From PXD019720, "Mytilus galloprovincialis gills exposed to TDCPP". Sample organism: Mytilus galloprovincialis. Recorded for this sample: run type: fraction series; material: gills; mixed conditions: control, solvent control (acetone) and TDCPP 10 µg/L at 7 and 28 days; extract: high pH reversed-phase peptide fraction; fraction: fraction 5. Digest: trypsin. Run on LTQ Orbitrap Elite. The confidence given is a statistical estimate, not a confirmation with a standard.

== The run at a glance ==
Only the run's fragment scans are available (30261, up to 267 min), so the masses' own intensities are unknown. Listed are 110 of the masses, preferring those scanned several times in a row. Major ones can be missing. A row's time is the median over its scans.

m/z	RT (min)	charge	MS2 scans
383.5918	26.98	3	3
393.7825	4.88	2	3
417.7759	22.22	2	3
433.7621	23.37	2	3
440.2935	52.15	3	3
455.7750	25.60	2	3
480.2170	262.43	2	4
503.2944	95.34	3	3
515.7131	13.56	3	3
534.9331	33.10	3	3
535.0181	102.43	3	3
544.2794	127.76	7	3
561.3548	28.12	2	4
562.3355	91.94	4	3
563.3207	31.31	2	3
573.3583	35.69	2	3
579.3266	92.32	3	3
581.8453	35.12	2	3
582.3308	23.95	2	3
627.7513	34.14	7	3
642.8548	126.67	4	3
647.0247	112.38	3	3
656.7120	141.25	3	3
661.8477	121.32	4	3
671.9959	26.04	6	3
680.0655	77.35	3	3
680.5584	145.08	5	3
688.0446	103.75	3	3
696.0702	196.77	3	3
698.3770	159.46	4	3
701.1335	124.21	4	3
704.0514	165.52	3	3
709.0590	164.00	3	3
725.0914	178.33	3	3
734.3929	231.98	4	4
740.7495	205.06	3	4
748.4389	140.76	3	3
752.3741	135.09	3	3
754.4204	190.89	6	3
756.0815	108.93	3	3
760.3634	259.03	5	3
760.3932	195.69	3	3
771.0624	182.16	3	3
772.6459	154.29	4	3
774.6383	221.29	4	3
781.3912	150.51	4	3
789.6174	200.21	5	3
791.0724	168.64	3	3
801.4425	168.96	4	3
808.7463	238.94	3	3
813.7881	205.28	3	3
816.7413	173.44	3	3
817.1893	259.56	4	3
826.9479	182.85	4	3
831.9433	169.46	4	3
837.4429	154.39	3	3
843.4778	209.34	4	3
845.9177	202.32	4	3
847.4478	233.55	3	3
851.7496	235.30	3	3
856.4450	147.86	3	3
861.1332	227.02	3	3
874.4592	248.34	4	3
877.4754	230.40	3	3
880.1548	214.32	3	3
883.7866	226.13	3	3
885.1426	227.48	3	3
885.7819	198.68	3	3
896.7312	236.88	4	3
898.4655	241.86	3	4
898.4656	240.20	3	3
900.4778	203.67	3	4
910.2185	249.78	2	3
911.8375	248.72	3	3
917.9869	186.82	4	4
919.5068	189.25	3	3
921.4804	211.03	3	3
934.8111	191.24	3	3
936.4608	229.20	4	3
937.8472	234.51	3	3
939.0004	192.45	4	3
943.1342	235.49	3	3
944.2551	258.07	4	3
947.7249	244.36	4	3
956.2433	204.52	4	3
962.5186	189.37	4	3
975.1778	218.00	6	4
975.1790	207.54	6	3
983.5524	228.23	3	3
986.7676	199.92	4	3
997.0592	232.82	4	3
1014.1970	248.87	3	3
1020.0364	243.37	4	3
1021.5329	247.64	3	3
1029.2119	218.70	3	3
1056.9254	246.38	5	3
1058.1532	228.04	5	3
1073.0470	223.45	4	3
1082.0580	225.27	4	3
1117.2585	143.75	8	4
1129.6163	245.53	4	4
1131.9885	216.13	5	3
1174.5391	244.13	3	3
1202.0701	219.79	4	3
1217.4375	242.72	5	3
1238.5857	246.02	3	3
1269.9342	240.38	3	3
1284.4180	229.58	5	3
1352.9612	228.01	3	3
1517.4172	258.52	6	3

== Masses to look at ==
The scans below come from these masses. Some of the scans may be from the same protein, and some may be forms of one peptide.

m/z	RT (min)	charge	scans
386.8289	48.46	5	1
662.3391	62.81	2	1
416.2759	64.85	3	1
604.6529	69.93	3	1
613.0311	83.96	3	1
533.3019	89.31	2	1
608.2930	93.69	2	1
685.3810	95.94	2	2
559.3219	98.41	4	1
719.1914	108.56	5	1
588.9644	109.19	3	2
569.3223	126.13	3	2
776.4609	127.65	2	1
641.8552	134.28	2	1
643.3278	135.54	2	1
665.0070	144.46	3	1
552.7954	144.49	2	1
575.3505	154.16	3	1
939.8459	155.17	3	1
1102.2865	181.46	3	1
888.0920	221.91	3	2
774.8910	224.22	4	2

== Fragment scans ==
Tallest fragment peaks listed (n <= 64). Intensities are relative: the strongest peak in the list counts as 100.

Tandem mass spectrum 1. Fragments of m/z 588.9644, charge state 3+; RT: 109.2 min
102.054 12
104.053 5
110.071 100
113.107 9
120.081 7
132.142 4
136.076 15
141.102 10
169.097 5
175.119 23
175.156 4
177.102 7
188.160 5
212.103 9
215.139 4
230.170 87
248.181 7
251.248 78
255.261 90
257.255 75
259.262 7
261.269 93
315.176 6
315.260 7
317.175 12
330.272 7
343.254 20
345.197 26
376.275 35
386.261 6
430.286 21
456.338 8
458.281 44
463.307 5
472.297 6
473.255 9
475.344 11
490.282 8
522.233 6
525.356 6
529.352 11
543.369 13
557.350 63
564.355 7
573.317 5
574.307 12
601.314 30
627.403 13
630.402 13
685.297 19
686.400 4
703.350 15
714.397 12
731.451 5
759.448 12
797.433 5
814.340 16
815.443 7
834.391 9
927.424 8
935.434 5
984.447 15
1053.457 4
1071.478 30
Matched peaks:
immonium E 102.054
immonium M 104.053
immonium H 110.071
immonium Y 136.076
y1 175.119
intact tag 230.170
b1 345.197
a2 430.286
b2 458.281
y4 522.233
a3 529.352
b3 557.350
y5 685.297
y6 814.340
y7 927.424
y8 984.447
y9-H2O 1053.457
y9 1071.478
Best match: (+229.16)-DIVHSGLEYSMER
Certainty: confident, 99%
Source protein: glutamate dehydrogenase [NAD(P)(+)] (MGAL_10B037537, A0A8B6DR79)

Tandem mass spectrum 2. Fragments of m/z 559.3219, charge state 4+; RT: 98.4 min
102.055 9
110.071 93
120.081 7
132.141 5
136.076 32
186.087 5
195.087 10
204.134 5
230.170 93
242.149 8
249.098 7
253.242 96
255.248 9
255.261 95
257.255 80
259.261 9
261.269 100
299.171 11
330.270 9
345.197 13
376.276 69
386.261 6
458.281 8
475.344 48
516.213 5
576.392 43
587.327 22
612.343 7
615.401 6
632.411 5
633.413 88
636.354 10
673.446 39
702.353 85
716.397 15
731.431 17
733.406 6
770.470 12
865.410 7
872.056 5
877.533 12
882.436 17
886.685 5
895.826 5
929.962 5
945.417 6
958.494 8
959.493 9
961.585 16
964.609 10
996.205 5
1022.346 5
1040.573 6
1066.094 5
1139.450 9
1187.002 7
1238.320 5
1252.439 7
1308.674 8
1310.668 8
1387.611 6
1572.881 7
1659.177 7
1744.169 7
Matched peaks:
immonium E 102.055
immonium H 110.071
immonium Y 136.076
intact tag 230.170
b1 345.197
y1 376.276
b2 458.281
y2 475.344
y3 576.392
b3 587.327
y4-H2O 615.401
y4 633.413
internal DYK(+229.16) 636.354
b4 702.353
y5 770.470
b5 865.410
Best match: (+229.16)-DLEDYK(+229.16)IEHGTVK(+229.16)
Certainty: confident, 99%
Source protein: glutamate dehydrogenase [NAD(P)(+)] (MGAL_10B037537, A0A8B6DR79)

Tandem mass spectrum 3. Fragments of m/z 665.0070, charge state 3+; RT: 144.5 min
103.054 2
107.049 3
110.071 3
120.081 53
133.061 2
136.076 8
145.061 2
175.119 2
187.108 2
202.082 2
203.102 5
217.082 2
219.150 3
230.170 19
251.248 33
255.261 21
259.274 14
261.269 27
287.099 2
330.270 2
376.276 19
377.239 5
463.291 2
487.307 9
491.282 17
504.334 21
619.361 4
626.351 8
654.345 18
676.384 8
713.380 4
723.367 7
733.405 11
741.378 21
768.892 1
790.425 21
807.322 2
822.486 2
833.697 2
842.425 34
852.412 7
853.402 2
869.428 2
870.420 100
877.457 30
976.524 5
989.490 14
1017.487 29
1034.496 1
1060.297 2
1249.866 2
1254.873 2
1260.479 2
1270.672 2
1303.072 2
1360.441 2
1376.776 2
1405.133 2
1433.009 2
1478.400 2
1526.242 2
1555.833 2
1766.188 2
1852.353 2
Matched peaks:
immonium F 120.081
immonium Y 136.076
internal SG 145.061
internal VS 187.108
internal SGG 202.082
internal SE 217.082
intact tag 230.170
internal GGGD 287.099
y1 376.276
b1 377.239
a2 463.291
y2-NH3 487.307
b2 491.282
y2 504.334
y3 619.361
a3 626.351
b3 654.345
y4 676.384
a4 713.380
b4-H2O 723.367
y5 733.405
b4 741.378
y6 790.425
a5 842.425
b5-H2O 852.412
b5 870.420
y7 877.457
y8 976.524
a6 989.490
b6 1017.487
Best match: (+229.16)-FNYSEFVSGGGDQK(+229.16)
Certainty: confident, 99%
Source protein: Cilia- and flagella-associated protein 52 (MGAL_10B001366, A0A8B6F1U6)

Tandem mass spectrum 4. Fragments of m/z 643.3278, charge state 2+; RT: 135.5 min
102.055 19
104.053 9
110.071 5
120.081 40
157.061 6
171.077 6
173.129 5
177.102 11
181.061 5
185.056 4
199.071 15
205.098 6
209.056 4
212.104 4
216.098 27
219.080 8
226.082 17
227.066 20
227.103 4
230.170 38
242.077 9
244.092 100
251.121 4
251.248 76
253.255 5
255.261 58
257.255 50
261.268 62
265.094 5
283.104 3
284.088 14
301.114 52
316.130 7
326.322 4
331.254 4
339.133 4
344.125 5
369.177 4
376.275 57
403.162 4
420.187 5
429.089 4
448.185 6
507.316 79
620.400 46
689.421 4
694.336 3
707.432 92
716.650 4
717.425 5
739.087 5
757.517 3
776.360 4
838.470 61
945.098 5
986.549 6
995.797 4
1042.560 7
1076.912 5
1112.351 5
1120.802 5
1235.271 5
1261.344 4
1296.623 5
Matched peaks:
immonium E 102.055
immonium M 104.053
immonium F 120.081
internal GF-CO 177.102
internal GF 205.098
a2 216.098
internal MS 219.080
b2-H2O 226.082
b2-NH3 227.066
intact tag 230.170
b2 244.092
b3-H2O 283.104
b3-NH3 284.088
b3 301.114
y1 376.275
a4 420.187
b4 448.185
y2 507.316
y3 620.400
y4-H2O 689.421
y4 707.432
y5 838.470
y7 1042.560
Best match: NEGFMSLMK(+229.16)
Certainty: confident, 99%
Source protein: ADP/ATP translocase (MGAL_10B012675, A0A8B6GV47)

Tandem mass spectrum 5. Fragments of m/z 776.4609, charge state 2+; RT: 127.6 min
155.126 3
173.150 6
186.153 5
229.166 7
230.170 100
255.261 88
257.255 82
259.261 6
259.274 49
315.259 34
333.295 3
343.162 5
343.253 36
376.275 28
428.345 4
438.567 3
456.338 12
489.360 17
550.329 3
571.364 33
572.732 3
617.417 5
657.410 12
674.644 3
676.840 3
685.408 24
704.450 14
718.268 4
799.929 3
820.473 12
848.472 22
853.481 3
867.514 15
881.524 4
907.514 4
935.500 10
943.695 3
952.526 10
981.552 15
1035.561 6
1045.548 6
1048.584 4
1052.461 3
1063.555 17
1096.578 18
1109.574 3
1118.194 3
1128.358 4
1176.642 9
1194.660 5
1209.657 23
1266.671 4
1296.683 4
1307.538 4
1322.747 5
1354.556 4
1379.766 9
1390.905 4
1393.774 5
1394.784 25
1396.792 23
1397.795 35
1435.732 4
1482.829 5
Matched peaks:
intact tag 230.170
a1 315.259
internal IDN 343.162
b1 343.253
y1 376.275
a2 428.345
b2 456.338
y2 489.360
b3 571.364
y3 617.417
a4 657.410
b4 685.408
y4 704.450
a5 820.473
b5 848.472
y5 867.514
b6 935.500
y6 981.552
a7 1035.561
b7-H2O 1045.548
b7 1063.555
y7 1096.578
b8 1176.642
y8 1209.657
Best match: (+229.16)-IIDNYSQLK(+229.16)
Certainty: confident, 99%
Source protein: Uncharacterized protein (MGAL_10B005637, A0A8B6FYG0)

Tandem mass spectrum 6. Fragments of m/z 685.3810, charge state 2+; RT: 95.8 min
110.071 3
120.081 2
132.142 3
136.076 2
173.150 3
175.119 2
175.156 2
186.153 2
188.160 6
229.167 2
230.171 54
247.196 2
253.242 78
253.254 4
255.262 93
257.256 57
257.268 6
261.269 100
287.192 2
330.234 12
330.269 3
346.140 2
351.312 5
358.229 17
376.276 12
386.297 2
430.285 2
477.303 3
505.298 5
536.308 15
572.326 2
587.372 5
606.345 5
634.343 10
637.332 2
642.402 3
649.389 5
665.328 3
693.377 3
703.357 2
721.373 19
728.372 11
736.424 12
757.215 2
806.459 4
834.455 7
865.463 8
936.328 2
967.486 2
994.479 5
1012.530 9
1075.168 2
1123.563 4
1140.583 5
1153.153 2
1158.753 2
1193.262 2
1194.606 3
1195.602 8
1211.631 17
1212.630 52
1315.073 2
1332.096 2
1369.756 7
Matched peaks:
immonium F 120.081
intact tag 230.171
a1 330.234
b1 358.229
y1 376.276
a2 477.303
b2 505.298
y2 536.308
a3 606.345
b3 634.343
y3 649.389
a4 693.377
b4-H2O 703.357
b4 721.373
y4 736.424
a5 806.459
b5 834.455
y5 865.463
b6 994.479
y6 1012.530
precursor 1369.756
Best match: (+229.16)-QFESIC(+57.02)K(+229.16)
Certainty: confident, 99%
Source protein: Uncharacterized protein (MGAL_10B041002, A0A8B6F2W4)

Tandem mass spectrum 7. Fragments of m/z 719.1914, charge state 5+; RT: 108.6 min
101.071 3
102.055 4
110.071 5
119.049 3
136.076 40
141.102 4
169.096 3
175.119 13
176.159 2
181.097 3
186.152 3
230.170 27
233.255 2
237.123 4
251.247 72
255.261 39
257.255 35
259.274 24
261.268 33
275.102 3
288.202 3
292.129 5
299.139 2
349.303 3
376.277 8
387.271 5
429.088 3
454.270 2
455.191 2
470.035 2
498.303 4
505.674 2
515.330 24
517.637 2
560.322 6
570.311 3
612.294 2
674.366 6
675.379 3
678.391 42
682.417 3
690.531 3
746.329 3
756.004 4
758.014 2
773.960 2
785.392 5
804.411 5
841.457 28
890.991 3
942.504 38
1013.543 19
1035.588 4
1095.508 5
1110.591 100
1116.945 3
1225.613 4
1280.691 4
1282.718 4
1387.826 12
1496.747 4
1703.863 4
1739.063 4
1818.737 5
Matched peaks:
immonium Q 101.071
immonium E 102.055
immonium Y 136.076
internal PA-CO 141.102
internal PA 169.096
y1 175.119
intact tag 230.170
y2 288.202
internal YQ 292.129
y3 387.271
internal YYQ 455.191
y4-NH3 498.303
y4 515.330
b7^3 517.637
internal SK(+229.16)D 560.322
internal NSK(+229.16)D 674.366
y5 678.391
y6 841.457
y7 942.504
y8 1013.543
y9 1110.591
y10 1225.613
b6 1387.826
Best match: (+229.16)-K(+229.16)K(+229.16)PAC(+57.02)DYEENSK(+229.16)DPATYYQVLR
Certainty: confident, 99%
Source protein: Uncharacterized protein (MGAL_10B005637, A0A8B6FYG0)

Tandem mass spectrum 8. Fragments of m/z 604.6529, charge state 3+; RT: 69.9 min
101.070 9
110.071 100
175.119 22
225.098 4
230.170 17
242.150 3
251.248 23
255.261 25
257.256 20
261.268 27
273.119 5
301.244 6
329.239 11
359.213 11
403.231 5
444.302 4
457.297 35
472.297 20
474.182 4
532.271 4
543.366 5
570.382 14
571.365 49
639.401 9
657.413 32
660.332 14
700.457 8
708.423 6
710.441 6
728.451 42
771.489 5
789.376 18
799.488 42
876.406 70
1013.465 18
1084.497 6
Matched peaks:
immonium Q 101.070
immonium H 110.071
y1 175.119
internal HS 225.098
intact tag 230.170
internal QI 242.150
y2-NH3 273.119
a1 301.244
b1 329.239
y3 403.231
b2 457.297
internal SEQE 474.182
y4 532.271
b3 570.382
b4-H2O 639.401
b4 657.413
y5 660.332
a5 700.457
b5-H2O 710.441
b5 728.451
a6 771.489
y6 789.376
b6 799.488
y7 876.406
y8 1013.465
y9 1084.497
Best match: (+229.16)-VQISAAHSEQEIDR
Certainty: confident, 99%
Source protein: Glycine C-acetyltransferase (MGAL_10B034623, A0A8B6GJF2)

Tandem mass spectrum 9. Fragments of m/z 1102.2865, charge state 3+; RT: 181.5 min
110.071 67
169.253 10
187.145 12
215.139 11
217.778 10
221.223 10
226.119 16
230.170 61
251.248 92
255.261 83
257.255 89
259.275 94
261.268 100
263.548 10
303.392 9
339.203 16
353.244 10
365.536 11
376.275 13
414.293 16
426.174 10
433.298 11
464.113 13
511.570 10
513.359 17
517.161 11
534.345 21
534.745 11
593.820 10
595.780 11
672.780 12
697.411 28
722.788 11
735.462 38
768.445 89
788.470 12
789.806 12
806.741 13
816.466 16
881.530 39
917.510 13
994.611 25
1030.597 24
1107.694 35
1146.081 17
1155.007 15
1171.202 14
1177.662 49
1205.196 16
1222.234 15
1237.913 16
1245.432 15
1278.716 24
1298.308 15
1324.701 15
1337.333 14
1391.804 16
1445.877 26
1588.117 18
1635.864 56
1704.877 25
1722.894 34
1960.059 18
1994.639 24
Matched peaks:
immonium H 110.071
a2 187.145
b2 215.139
intact tag 230.170
internal PQI 339.203
y1 376.275
y2 433.298
y3 534.345
y4 697.411
y5 768.445
b5 788.470
y6 881.530
b6 917.510
y7 994.611
b7 1030.597
y8 1107.694
b8 1177.662
b9 1278.716
b10 1391.804
y11 1445.877
b12 1635.864
b13-H2O 1704.877
b13 1722.894
Best match: TITK(+229.16)DELFTIEDSHPQIILIAYTGK(+229.16)
Certainty: confident, 99%
Source protein: Isoform a (AM593_03519, A0A3L5TRU1)

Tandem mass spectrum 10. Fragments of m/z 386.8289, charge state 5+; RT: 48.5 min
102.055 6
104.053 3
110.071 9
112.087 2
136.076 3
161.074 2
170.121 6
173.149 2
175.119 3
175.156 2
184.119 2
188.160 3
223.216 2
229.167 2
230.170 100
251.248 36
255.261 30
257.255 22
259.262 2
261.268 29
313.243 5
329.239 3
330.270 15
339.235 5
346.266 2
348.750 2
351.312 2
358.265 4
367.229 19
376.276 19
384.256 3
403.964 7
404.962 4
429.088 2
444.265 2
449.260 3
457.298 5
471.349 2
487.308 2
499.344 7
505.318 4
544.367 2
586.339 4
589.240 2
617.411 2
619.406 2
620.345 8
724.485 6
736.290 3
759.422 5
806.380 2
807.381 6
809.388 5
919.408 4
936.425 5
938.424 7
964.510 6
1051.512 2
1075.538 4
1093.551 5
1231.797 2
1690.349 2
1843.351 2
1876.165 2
Matched peaks:
immonium E 102.055
immonium M 104.053
immonium H 110.071
immonium R-NH3 112.087
b1^2 184.119
intact tag 230.170
a1 339.235
y1-H2O 358.265
b1 367.229
y1 376.276
y2-H2O 487.308
y2 505.318
y3 620.345
b2 724.485
y4-NH3 759.422
y6 964.510
y7-H2O 1075.538
y7 1093.551
Best match: (+229.16)-HK(+229.16)LEGMRDEK(+229.16)
Certainty: confident, 99%
Source protein: Meiosis-specific nuclear structural protein 1 (MGAL_10B002829, A0A8B6FQY4)

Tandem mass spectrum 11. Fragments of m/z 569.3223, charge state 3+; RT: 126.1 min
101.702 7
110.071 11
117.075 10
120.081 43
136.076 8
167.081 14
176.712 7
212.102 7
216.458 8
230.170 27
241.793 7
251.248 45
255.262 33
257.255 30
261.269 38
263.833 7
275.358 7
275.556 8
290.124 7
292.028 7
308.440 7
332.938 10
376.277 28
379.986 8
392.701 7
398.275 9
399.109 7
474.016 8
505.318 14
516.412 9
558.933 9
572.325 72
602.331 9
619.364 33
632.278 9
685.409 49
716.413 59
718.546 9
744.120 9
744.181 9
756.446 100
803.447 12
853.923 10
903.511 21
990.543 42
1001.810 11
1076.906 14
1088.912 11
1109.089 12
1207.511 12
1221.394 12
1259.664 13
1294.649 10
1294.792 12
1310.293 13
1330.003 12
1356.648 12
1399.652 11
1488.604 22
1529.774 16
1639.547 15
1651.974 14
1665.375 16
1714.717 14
Matched peaks:
immonium F 120.081
internal PN 212.102
intact tag 230.170
y1 376.277
y2 505.318
b3 572.325
y3-NH3 602.331
y3 619.364
b4 685.409
y4 716.413
b5 756.446
y5 803.447
b6 903.511
b7 990.543
Best match: (+229.16)-VQDLAFSPNEK(+229.16)
Certainty: confident, 99%
Source protein: Cilia- and flagella-associated protein 52 (MGAL_10B001366, A0A8B6F1U6)

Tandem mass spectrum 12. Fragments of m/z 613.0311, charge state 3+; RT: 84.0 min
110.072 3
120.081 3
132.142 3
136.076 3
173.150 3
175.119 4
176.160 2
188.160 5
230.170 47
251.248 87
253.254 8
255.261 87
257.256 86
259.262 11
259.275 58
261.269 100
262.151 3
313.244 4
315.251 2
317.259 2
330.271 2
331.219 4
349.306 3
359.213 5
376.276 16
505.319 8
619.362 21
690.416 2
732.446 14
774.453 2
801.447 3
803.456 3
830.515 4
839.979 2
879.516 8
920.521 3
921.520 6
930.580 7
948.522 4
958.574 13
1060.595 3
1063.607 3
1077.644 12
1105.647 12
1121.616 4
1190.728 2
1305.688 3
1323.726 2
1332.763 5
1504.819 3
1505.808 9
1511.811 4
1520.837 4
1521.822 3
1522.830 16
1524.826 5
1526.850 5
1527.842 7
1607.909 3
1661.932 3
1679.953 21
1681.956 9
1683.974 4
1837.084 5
Matched peaks:
immonium F 120.081
intact tag 230.170
a1 331.219
b1 359.213
y1 376.276
y2 505.319
y3 619.362
y4 732.446
b3 830.515
y5 879.516
a4 930.580
b4 958.574
a5 1077.644
b5 1105.647
y7 1121.616
b7 1332.763
precursor 1837.084
Best match: (+229.16)-EK(+229.16)NQFLNEK(+229.16)
Certainty: probable, 90%
Source protein: PID domain-containing protein (MGAL_10B082430, A0A8B6CF89)

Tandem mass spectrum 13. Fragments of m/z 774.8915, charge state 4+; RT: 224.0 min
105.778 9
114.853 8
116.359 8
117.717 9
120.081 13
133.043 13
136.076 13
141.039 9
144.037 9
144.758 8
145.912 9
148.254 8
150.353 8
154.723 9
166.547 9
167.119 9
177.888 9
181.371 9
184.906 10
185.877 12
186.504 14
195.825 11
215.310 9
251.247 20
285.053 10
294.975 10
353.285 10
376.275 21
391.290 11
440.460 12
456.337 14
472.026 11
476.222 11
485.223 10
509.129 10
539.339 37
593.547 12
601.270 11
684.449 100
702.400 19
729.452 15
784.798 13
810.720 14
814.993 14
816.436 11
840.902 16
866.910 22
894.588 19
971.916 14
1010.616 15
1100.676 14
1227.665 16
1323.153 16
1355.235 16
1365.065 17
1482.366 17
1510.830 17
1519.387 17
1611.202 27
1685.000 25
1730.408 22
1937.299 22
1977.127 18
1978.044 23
Matched peaks:
immonium F 120.081
immonium C(cam) 133.043
immonium Y 136.076
y1 376.275
b2 456.337
y2 539.339
b4 684.449
y3 702.400
y4 816.436
b6 894.588
Best match: (+229.16)-IIIDPLC(+57.02)EGC(+57.02)IIDN(+0.98)GFGYNYYK(+229.16)
Certainty: probable, 90%
Source protein: Uncharacterized protein (MGAL_10B005637, A0A8B6FYG0)

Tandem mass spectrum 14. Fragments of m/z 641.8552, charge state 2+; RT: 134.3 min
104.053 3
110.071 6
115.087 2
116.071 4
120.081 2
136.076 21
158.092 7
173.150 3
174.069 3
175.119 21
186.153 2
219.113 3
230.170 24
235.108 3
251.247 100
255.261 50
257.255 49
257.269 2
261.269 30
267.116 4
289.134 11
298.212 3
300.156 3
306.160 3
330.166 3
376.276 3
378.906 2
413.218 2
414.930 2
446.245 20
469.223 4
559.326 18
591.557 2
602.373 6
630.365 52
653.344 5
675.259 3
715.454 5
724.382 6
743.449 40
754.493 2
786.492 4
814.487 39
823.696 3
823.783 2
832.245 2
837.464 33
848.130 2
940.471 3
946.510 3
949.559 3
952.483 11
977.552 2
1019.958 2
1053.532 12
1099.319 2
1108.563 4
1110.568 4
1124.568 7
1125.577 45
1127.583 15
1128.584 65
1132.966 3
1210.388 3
Matched peaks:
immonium M 104.053
immonium Y 136.076
y1-NH3 158.092
y1 175.119
intact tag 230.170
y2-NH3 289.134
internal LAL 298.212
internal DLA 300.156
y2 306.160
b2 446.245
y3 469.223
b3 559.326
a4 602.373
b4 630.365
y5 653.344
a5 715.454
y6 724.382
b5 743.449
a6 786.492
b6 814.487
y7 837.464
a7 949.559
y8 952.483
b7 977.552
Best match: (+229.16)-TDLALAYMR
Certainty: confident, 99%
Source protein: Uncharacterized protein (MGAL_10B005637, A0A8B6FYG0)

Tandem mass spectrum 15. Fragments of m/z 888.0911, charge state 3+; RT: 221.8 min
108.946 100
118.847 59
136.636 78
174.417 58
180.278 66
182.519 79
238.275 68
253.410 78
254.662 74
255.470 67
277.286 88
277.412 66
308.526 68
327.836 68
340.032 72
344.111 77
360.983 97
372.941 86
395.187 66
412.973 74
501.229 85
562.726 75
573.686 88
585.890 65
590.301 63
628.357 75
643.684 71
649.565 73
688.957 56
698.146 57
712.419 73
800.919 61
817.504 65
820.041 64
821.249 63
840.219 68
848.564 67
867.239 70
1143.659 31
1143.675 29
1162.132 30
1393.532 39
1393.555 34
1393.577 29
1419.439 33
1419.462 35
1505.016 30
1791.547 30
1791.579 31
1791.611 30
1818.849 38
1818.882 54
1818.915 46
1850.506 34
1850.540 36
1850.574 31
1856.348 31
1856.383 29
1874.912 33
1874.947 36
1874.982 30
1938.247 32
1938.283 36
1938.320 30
Matched peaks: nothing assigned
Best match: unidentified

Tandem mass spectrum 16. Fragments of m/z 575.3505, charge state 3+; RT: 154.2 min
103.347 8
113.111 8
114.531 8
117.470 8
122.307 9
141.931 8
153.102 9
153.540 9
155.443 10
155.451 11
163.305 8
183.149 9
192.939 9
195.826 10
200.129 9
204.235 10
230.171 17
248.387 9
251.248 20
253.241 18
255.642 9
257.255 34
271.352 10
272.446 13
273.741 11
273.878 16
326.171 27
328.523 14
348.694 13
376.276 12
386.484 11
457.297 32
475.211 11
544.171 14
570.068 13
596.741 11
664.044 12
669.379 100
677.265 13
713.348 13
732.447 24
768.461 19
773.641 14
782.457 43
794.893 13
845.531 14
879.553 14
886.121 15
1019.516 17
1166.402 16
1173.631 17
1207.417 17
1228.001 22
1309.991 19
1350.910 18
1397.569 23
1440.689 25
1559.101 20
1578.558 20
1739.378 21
Matched peaks:
intact tag 230.171
internal PDI 326.171
y1 376.276
b2 457.297
b4 669.379
y4 732.447
b5 782.457
y5 845.531
Best match: (+229.16)-INPDIPLDIQK(+229.16)
Certainty: confident, 99%
Source protein: SH2 domain-containing protein (MGAL_10B028319, A0A8B6ETC0)

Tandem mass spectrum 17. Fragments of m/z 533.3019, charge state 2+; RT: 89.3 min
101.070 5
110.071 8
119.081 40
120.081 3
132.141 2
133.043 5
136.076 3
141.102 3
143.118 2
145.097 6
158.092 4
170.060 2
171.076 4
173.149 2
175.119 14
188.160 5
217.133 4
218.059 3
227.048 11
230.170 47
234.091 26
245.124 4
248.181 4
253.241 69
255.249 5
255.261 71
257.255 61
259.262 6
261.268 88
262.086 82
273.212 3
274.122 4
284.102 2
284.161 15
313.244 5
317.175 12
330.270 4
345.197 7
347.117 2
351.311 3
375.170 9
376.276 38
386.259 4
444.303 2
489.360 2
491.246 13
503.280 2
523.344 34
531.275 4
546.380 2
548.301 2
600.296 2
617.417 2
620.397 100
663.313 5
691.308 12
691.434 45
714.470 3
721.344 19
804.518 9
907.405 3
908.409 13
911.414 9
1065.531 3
Matched peaks:
immonium F 120.081
immonium C(cam) 133.043
intact tag 230.170
a2 234.091
b2 262.086
b3 375.170
y1 376.276
y2 523.344
y3 620.397
y4 691.434
y5 804.518
Best match: TC(+57.02)IAPFK(+229.16)
Certainty: probable, 95%
Source protein: Uncharacterized protein (MGAL_10B041002, A0A8B6F2W4)

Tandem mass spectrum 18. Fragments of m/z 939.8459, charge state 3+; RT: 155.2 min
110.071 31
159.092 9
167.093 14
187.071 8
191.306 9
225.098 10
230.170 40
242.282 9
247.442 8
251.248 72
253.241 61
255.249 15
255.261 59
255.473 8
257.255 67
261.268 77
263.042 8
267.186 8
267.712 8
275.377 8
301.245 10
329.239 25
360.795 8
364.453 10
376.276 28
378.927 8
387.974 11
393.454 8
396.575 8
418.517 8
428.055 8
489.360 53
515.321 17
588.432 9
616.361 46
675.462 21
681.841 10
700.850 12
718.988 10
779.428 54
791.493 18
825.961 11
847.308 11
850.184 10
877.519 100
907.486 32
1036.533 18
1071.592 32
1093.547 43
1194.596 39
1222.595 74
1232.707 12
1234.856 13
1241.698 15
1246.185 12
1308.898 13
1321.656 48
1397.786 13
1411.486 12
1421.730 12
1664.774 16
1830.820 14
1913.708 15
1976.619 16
Matched peaks:
immonium H 110.071
immonium W 159.092
internal EG 187.071
internal HS 225.098
intact tag 230.170
a1 301.245
b1 329.239
y1 376.276
y2 489.360
b2 515.321
y3 588.432
b3 616.361
y4 675.462
b4 779.428
y6 877.519
b5 907.486
b6 1036.533
y8 1071.592
b7 1093.547
a8 1194.596
b8 1222.595
y10 1241.698
b9 1321.656
y12 1397.786
Best match: (+229.16)-VWTYQEGEVVGVGIGHSDSVIK(+229.16)
Certainty: confident, 99%
Source protein: Cilia- and flagella-associated protein 52 (MGAL_10B001366, A0A8B6F1U6)

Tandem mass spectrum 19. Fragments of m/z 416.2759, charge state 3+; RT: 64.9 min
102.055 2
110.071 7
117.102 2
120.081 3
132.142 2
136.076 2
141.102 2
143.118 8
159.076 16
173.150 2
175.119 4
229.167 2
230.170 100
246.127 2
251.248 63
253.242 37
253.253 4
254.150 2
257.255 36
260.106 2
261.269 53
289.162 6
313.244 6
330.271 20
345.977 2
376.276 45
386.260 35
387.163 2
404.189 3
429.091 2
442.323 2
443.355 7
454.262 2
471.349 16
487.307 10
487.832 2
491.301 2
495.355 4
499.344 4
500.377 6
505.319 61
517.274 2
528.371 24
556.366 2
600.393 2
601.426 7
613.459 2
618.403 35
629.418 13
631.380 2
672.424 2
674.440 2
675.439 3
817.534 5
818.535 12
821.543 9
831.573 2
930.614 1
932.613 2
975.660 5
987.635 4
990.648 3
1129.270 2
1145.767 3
Matched peaks:
immonium E 102.055
b2 159.076
intact tag 230.170
b3-H2O 254.150
y1 376.276
y2-H2O 487.307
y2 505.319
internal GLK(+229.16) 528.371
y3-H2O 600.393
a4 601.426
y3 618.403
b4 629.418
y4 975.660
y6 1145.767
Best match: TGLK(+229.16)IEK(+229.16)
Certainty: confident, 98%
Source protein: Cilia- and flagella-associated protein 52 (MGAL_10B001366, A0A8B6F1U6)

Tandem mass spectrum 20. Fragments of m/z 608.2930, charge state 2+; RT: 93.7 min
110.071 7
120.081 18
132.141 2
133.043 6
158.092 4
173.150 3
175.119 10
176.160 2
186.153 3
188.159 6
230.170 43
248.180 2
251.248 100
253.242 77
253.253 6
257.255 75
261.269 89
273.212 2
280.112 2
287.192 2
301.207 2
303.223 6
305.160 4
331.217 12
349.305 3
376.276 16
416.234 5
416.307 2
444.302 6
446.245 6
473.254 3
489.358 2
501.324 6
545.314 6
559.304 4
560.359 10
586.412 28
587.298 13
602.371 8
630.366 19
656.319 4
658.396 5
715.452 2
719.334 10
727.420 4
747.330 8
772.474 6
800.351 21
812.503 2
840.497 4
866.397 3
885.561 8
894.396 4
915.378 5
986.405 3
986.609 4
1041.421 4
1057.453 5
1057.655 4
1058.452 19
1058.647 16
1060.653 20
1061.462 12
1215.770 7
Matched peaks:
immonium F 120.081
immonium C(cam) 133.043
y1-NH3 158.092
y1 175.119
intact tag 230.170
a1 273.212
b1 301.207
y2-NH3 305.160
b2 416.234
b3 473.254
a4 559.304
b4 587.298
a5 719.334
b5 747.330
y6 800.351
a6 866.397
b6 894.396
y7 915.378
Best match: (+229.16)-ADGNC(+57.02)FFR
Certainty: probable, 90%
Source protein: ubiquitinyl hydrolase 1 (MGAL_10B029267, A0A8B6GNA6)

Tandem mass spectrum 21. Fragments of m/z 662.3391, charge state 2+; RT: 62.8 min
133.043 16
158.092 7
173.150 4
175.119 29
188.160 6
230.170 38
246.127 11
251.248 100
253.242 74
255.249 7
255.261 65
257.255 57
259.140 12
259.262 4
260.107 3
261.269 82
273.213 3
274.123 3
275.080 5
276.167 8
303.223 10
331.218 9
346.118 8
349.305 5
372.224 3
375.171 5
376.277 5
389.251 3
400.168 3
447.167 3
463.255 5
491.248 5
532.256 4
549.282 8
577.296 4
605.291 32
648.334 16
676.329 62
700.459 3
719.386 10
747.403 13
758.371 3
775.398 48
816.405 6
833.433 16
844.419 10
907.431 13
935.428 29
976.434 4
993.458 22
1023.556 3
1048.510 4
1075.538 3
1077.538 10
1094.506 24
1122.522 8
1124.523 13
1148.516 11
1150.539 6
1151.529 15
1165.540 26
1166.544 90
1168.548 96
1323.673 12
Matched peaks:
immonium C(cam) 133.043
y1-NH3 158.092
y1 175.119
intact tag 230.170
y2-NH3 259.140
y2 276.167
a1 303.223
b1 331.218
internal C(+57.02)NA 346.118
y3-NH3 372.224
internal C(+57.02)IT 375.171
y3 389.251
a2 463.255
b2 491.248
y4-NH3 532.256
y4 549.282
a3 577.296
b3 605.291
a4 648.334
b4 676.329
y6 719.386
a5 747.403
b5-NH3 758.371
b5 775.398
y7-NH3 816.405
y7 833.433
a6 907.431
b6 935.428
y8-NH3 976.434
y8 993.458
b7 1048.510
precursor 1323.673
Best match: (+229.16)-TC(+57.02)NAVC(+57.02)ITR
Certainty: confident, 99%
Source protein: Cilia- and flagella-associated protein 52 (MGAL_10B001366, A0A8B6F1U6)

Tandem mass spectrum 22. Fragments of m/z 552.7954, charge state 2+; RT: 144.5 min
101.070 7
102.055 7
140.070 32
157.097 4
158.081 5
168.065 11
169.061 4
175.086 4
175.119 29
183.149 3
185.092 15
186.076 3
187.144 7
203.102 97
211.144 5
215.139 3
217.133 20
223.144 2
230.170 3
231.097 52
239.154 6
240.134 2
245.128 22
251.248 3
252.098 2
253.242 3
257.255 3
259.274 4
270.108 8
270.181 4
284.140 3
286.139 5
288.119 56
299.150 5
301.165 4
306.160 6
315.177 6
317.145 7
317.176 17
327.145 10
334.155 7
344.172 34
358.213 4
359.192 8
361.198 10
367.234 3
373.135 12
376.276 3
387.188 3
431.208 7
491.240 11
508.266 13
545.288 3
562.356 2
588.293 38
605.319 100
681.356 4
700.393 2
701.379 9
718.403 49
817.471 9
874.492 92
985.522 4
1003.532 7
Matched peaks:
immonium E 102.055
internal GV 157.097
y1 175.119
internal LP-CO 183.149
a2 203.102
internal LP 211.144
internal PF-CO 217.133
b2 231.097
internal PF 245.128
b3-H2O 270.108
internal GVL 270.181
internal EGV 286.139
b3 288.119
internal FW-CO 306.160
internal FW 334.155
y2-NH3 344.172
internal LPF 358.213
a4 359.192
y2 361.198
internal GVLP 367.234
b4 387.188
internal PFW 431.208
y3-NH3 491.240
y3 508.266
y4-NH3 588.293
y4 605.319
y5-NH3 701.379
y5 718.403
y6 817.471
y7 874.492
y8-H2O 985.522
y8 1003.532
Best match: TEGVLPFWR
Certainty: confident, 99%
Source protein: ADP/ATP translocase (MGAL_10B012675, A0A8B6GV47)

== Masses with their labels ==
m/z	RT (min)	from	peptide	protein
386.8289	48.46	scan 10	(+229.16)-HK(+229.16)LEGMRDEK(+229.16)	Meiosis-specific nuclear structural protein 1 (A0A8B6FQY4)
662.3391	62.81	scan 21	(+229.16)-TC(+57.02)NAVC(+57.02)ITR	Cilia- and flagella-associated protein 52 (A0A8B6F1U6)
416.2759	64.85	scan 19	TGLK(+229.16)IEK(+229.16)	Cilia- and flagella-associated protein 52 (A0A8B6F1U6)
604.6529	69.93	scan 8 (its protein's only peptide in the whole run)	(+229.16)-VQISAAHSEQEIDR	Glycine C-acetyltransferase (A0A8B6GJF2) (rests on one peptide)
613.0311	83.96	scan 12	(+229.16)-EK(+229.16)NQFLNEK(+229.16)	PID domain-containing protein (A0A8B6CF89)
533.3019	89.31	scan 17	TC(+57.02)IAPFK(+229.16)	Uncharacterized protein (A0A8B6F2W4)
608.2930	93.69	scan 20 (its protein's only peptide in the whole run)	(+229.16)-ADGNC(+57.02)FFR	ubiquitinyl hydrolase 1 (A0A8B6GNA6) (rests on one peptide)
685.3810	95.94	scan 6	(+229.16)-QFESIC(+57.02)K(+229.16)	Uncharacterized protein (A0A8B6F2W4)
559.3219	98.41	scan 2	(+229.16)-DLEDYK(+229.16)IEHGTVK(+229.16)	glutamate dehydrogenase [NAD(P)(+)] (A0A8B6DR79)
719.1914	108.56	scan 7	(+229.16)-K(+229.16)K(+229.16)PAC(+57.02)DYEENSK(+229.16)DPATYYQVLR	Uncharacterized protein (A0A8B6FYG0)
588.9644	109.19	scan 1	(+229.16)-DIVHSGLEYSMER	glutamate dehydrogenase [NAD(P)(+)] (A0A8B6DR79)
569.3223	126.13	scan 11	(+229.16)-VQDLAFSPNEK(+229.16)	Cilia- and flagella-associated protein 52 (A0A8B6F1U6)
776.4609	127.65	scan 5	(+229.16)-IIDNYSQLK(+229.16)	Uncharacterized protein (A0A8B6FYG0)
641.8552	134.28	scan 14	(+229.16)-TDLALAYMR	Uncharacterized protein (A0A8B6FYG0)
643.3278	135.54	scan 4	NEGFMSLMK(+229.16)	ADP/ATP translocase (A0A8B6GV47)
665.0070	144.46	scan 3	(+229.16)-FNYSEFVSGGGDQK(+229.16)	Cilia- and flagella-associated protein 52 (A0A8B6F1U6)
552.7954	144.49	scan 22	TEGVLPFWR	ADP/ATP translocase (A0A8B6GV47)
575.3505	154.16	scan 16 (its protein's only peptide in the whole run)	(+229.16)-INPDIPLDIQK(+229.16)	SH2 domain-containing protein (A0A8B6ETC0) (rests on one peptide)
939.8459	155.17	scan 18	(+229.16)-VWTYQEGEVVGVGIGHSDSVIK(+229.16)	Cilia- and flagella-associated protein 52 (A0A8B6F1U6)
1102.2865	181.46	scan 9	TITK(+229.16)DELFTIEDSHPQIILIAYTGK(+229.16)	Isoform a (A0A3L5TRU1)
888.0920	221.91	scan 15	unknown	-
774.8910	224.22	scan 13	(+229.16)-IIIDPLC(+57.02)EGC(+57.02)IIDN(+0.98)GFGYNYYK(+229.16)	Uncharacterized protein (A0A8B6FYG0)

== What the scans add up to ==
- Scans 1 and 2: 2 peptides of glutamate dehydrogenase [NAD(P)(+)] (MGAL_10B037537, A0A8B6DR79). These scans cover residues 331-343 and 488-500 of its 542 residues.
- Scans 3, 11, 18, 19 and 21: 5 peptides of Cilia- and flagella-associated protein 52 (MGAL_10B001366, A0A8B6F1U6). These scans cover residues 112-122, 332-345, 351-357, 418-426 and 626-647 of its 677 residues.
- Scans 4 and 22: 2 peptides of ADP/ATP translocase (MGAL_10B012675, A0A8B6GV47). These scans cover residues 64-72 and 260-268 of its 303 residues.
- Scans 5, 7, 13 and 14: 4 peptides of Uncharacterized protein (MGAL_10B005637, A0A8B6FYG0). These scans cover residues 531-539, 606-614, 647-668 and 788-809 of its 1011 residues.
- Scans 6 and 17: 2 peptides of Uncharacterized protein (MGAL_10B041002, A0A8B6F2W4). These scans cover residues 31-37 and 80-86 of its 220 residues.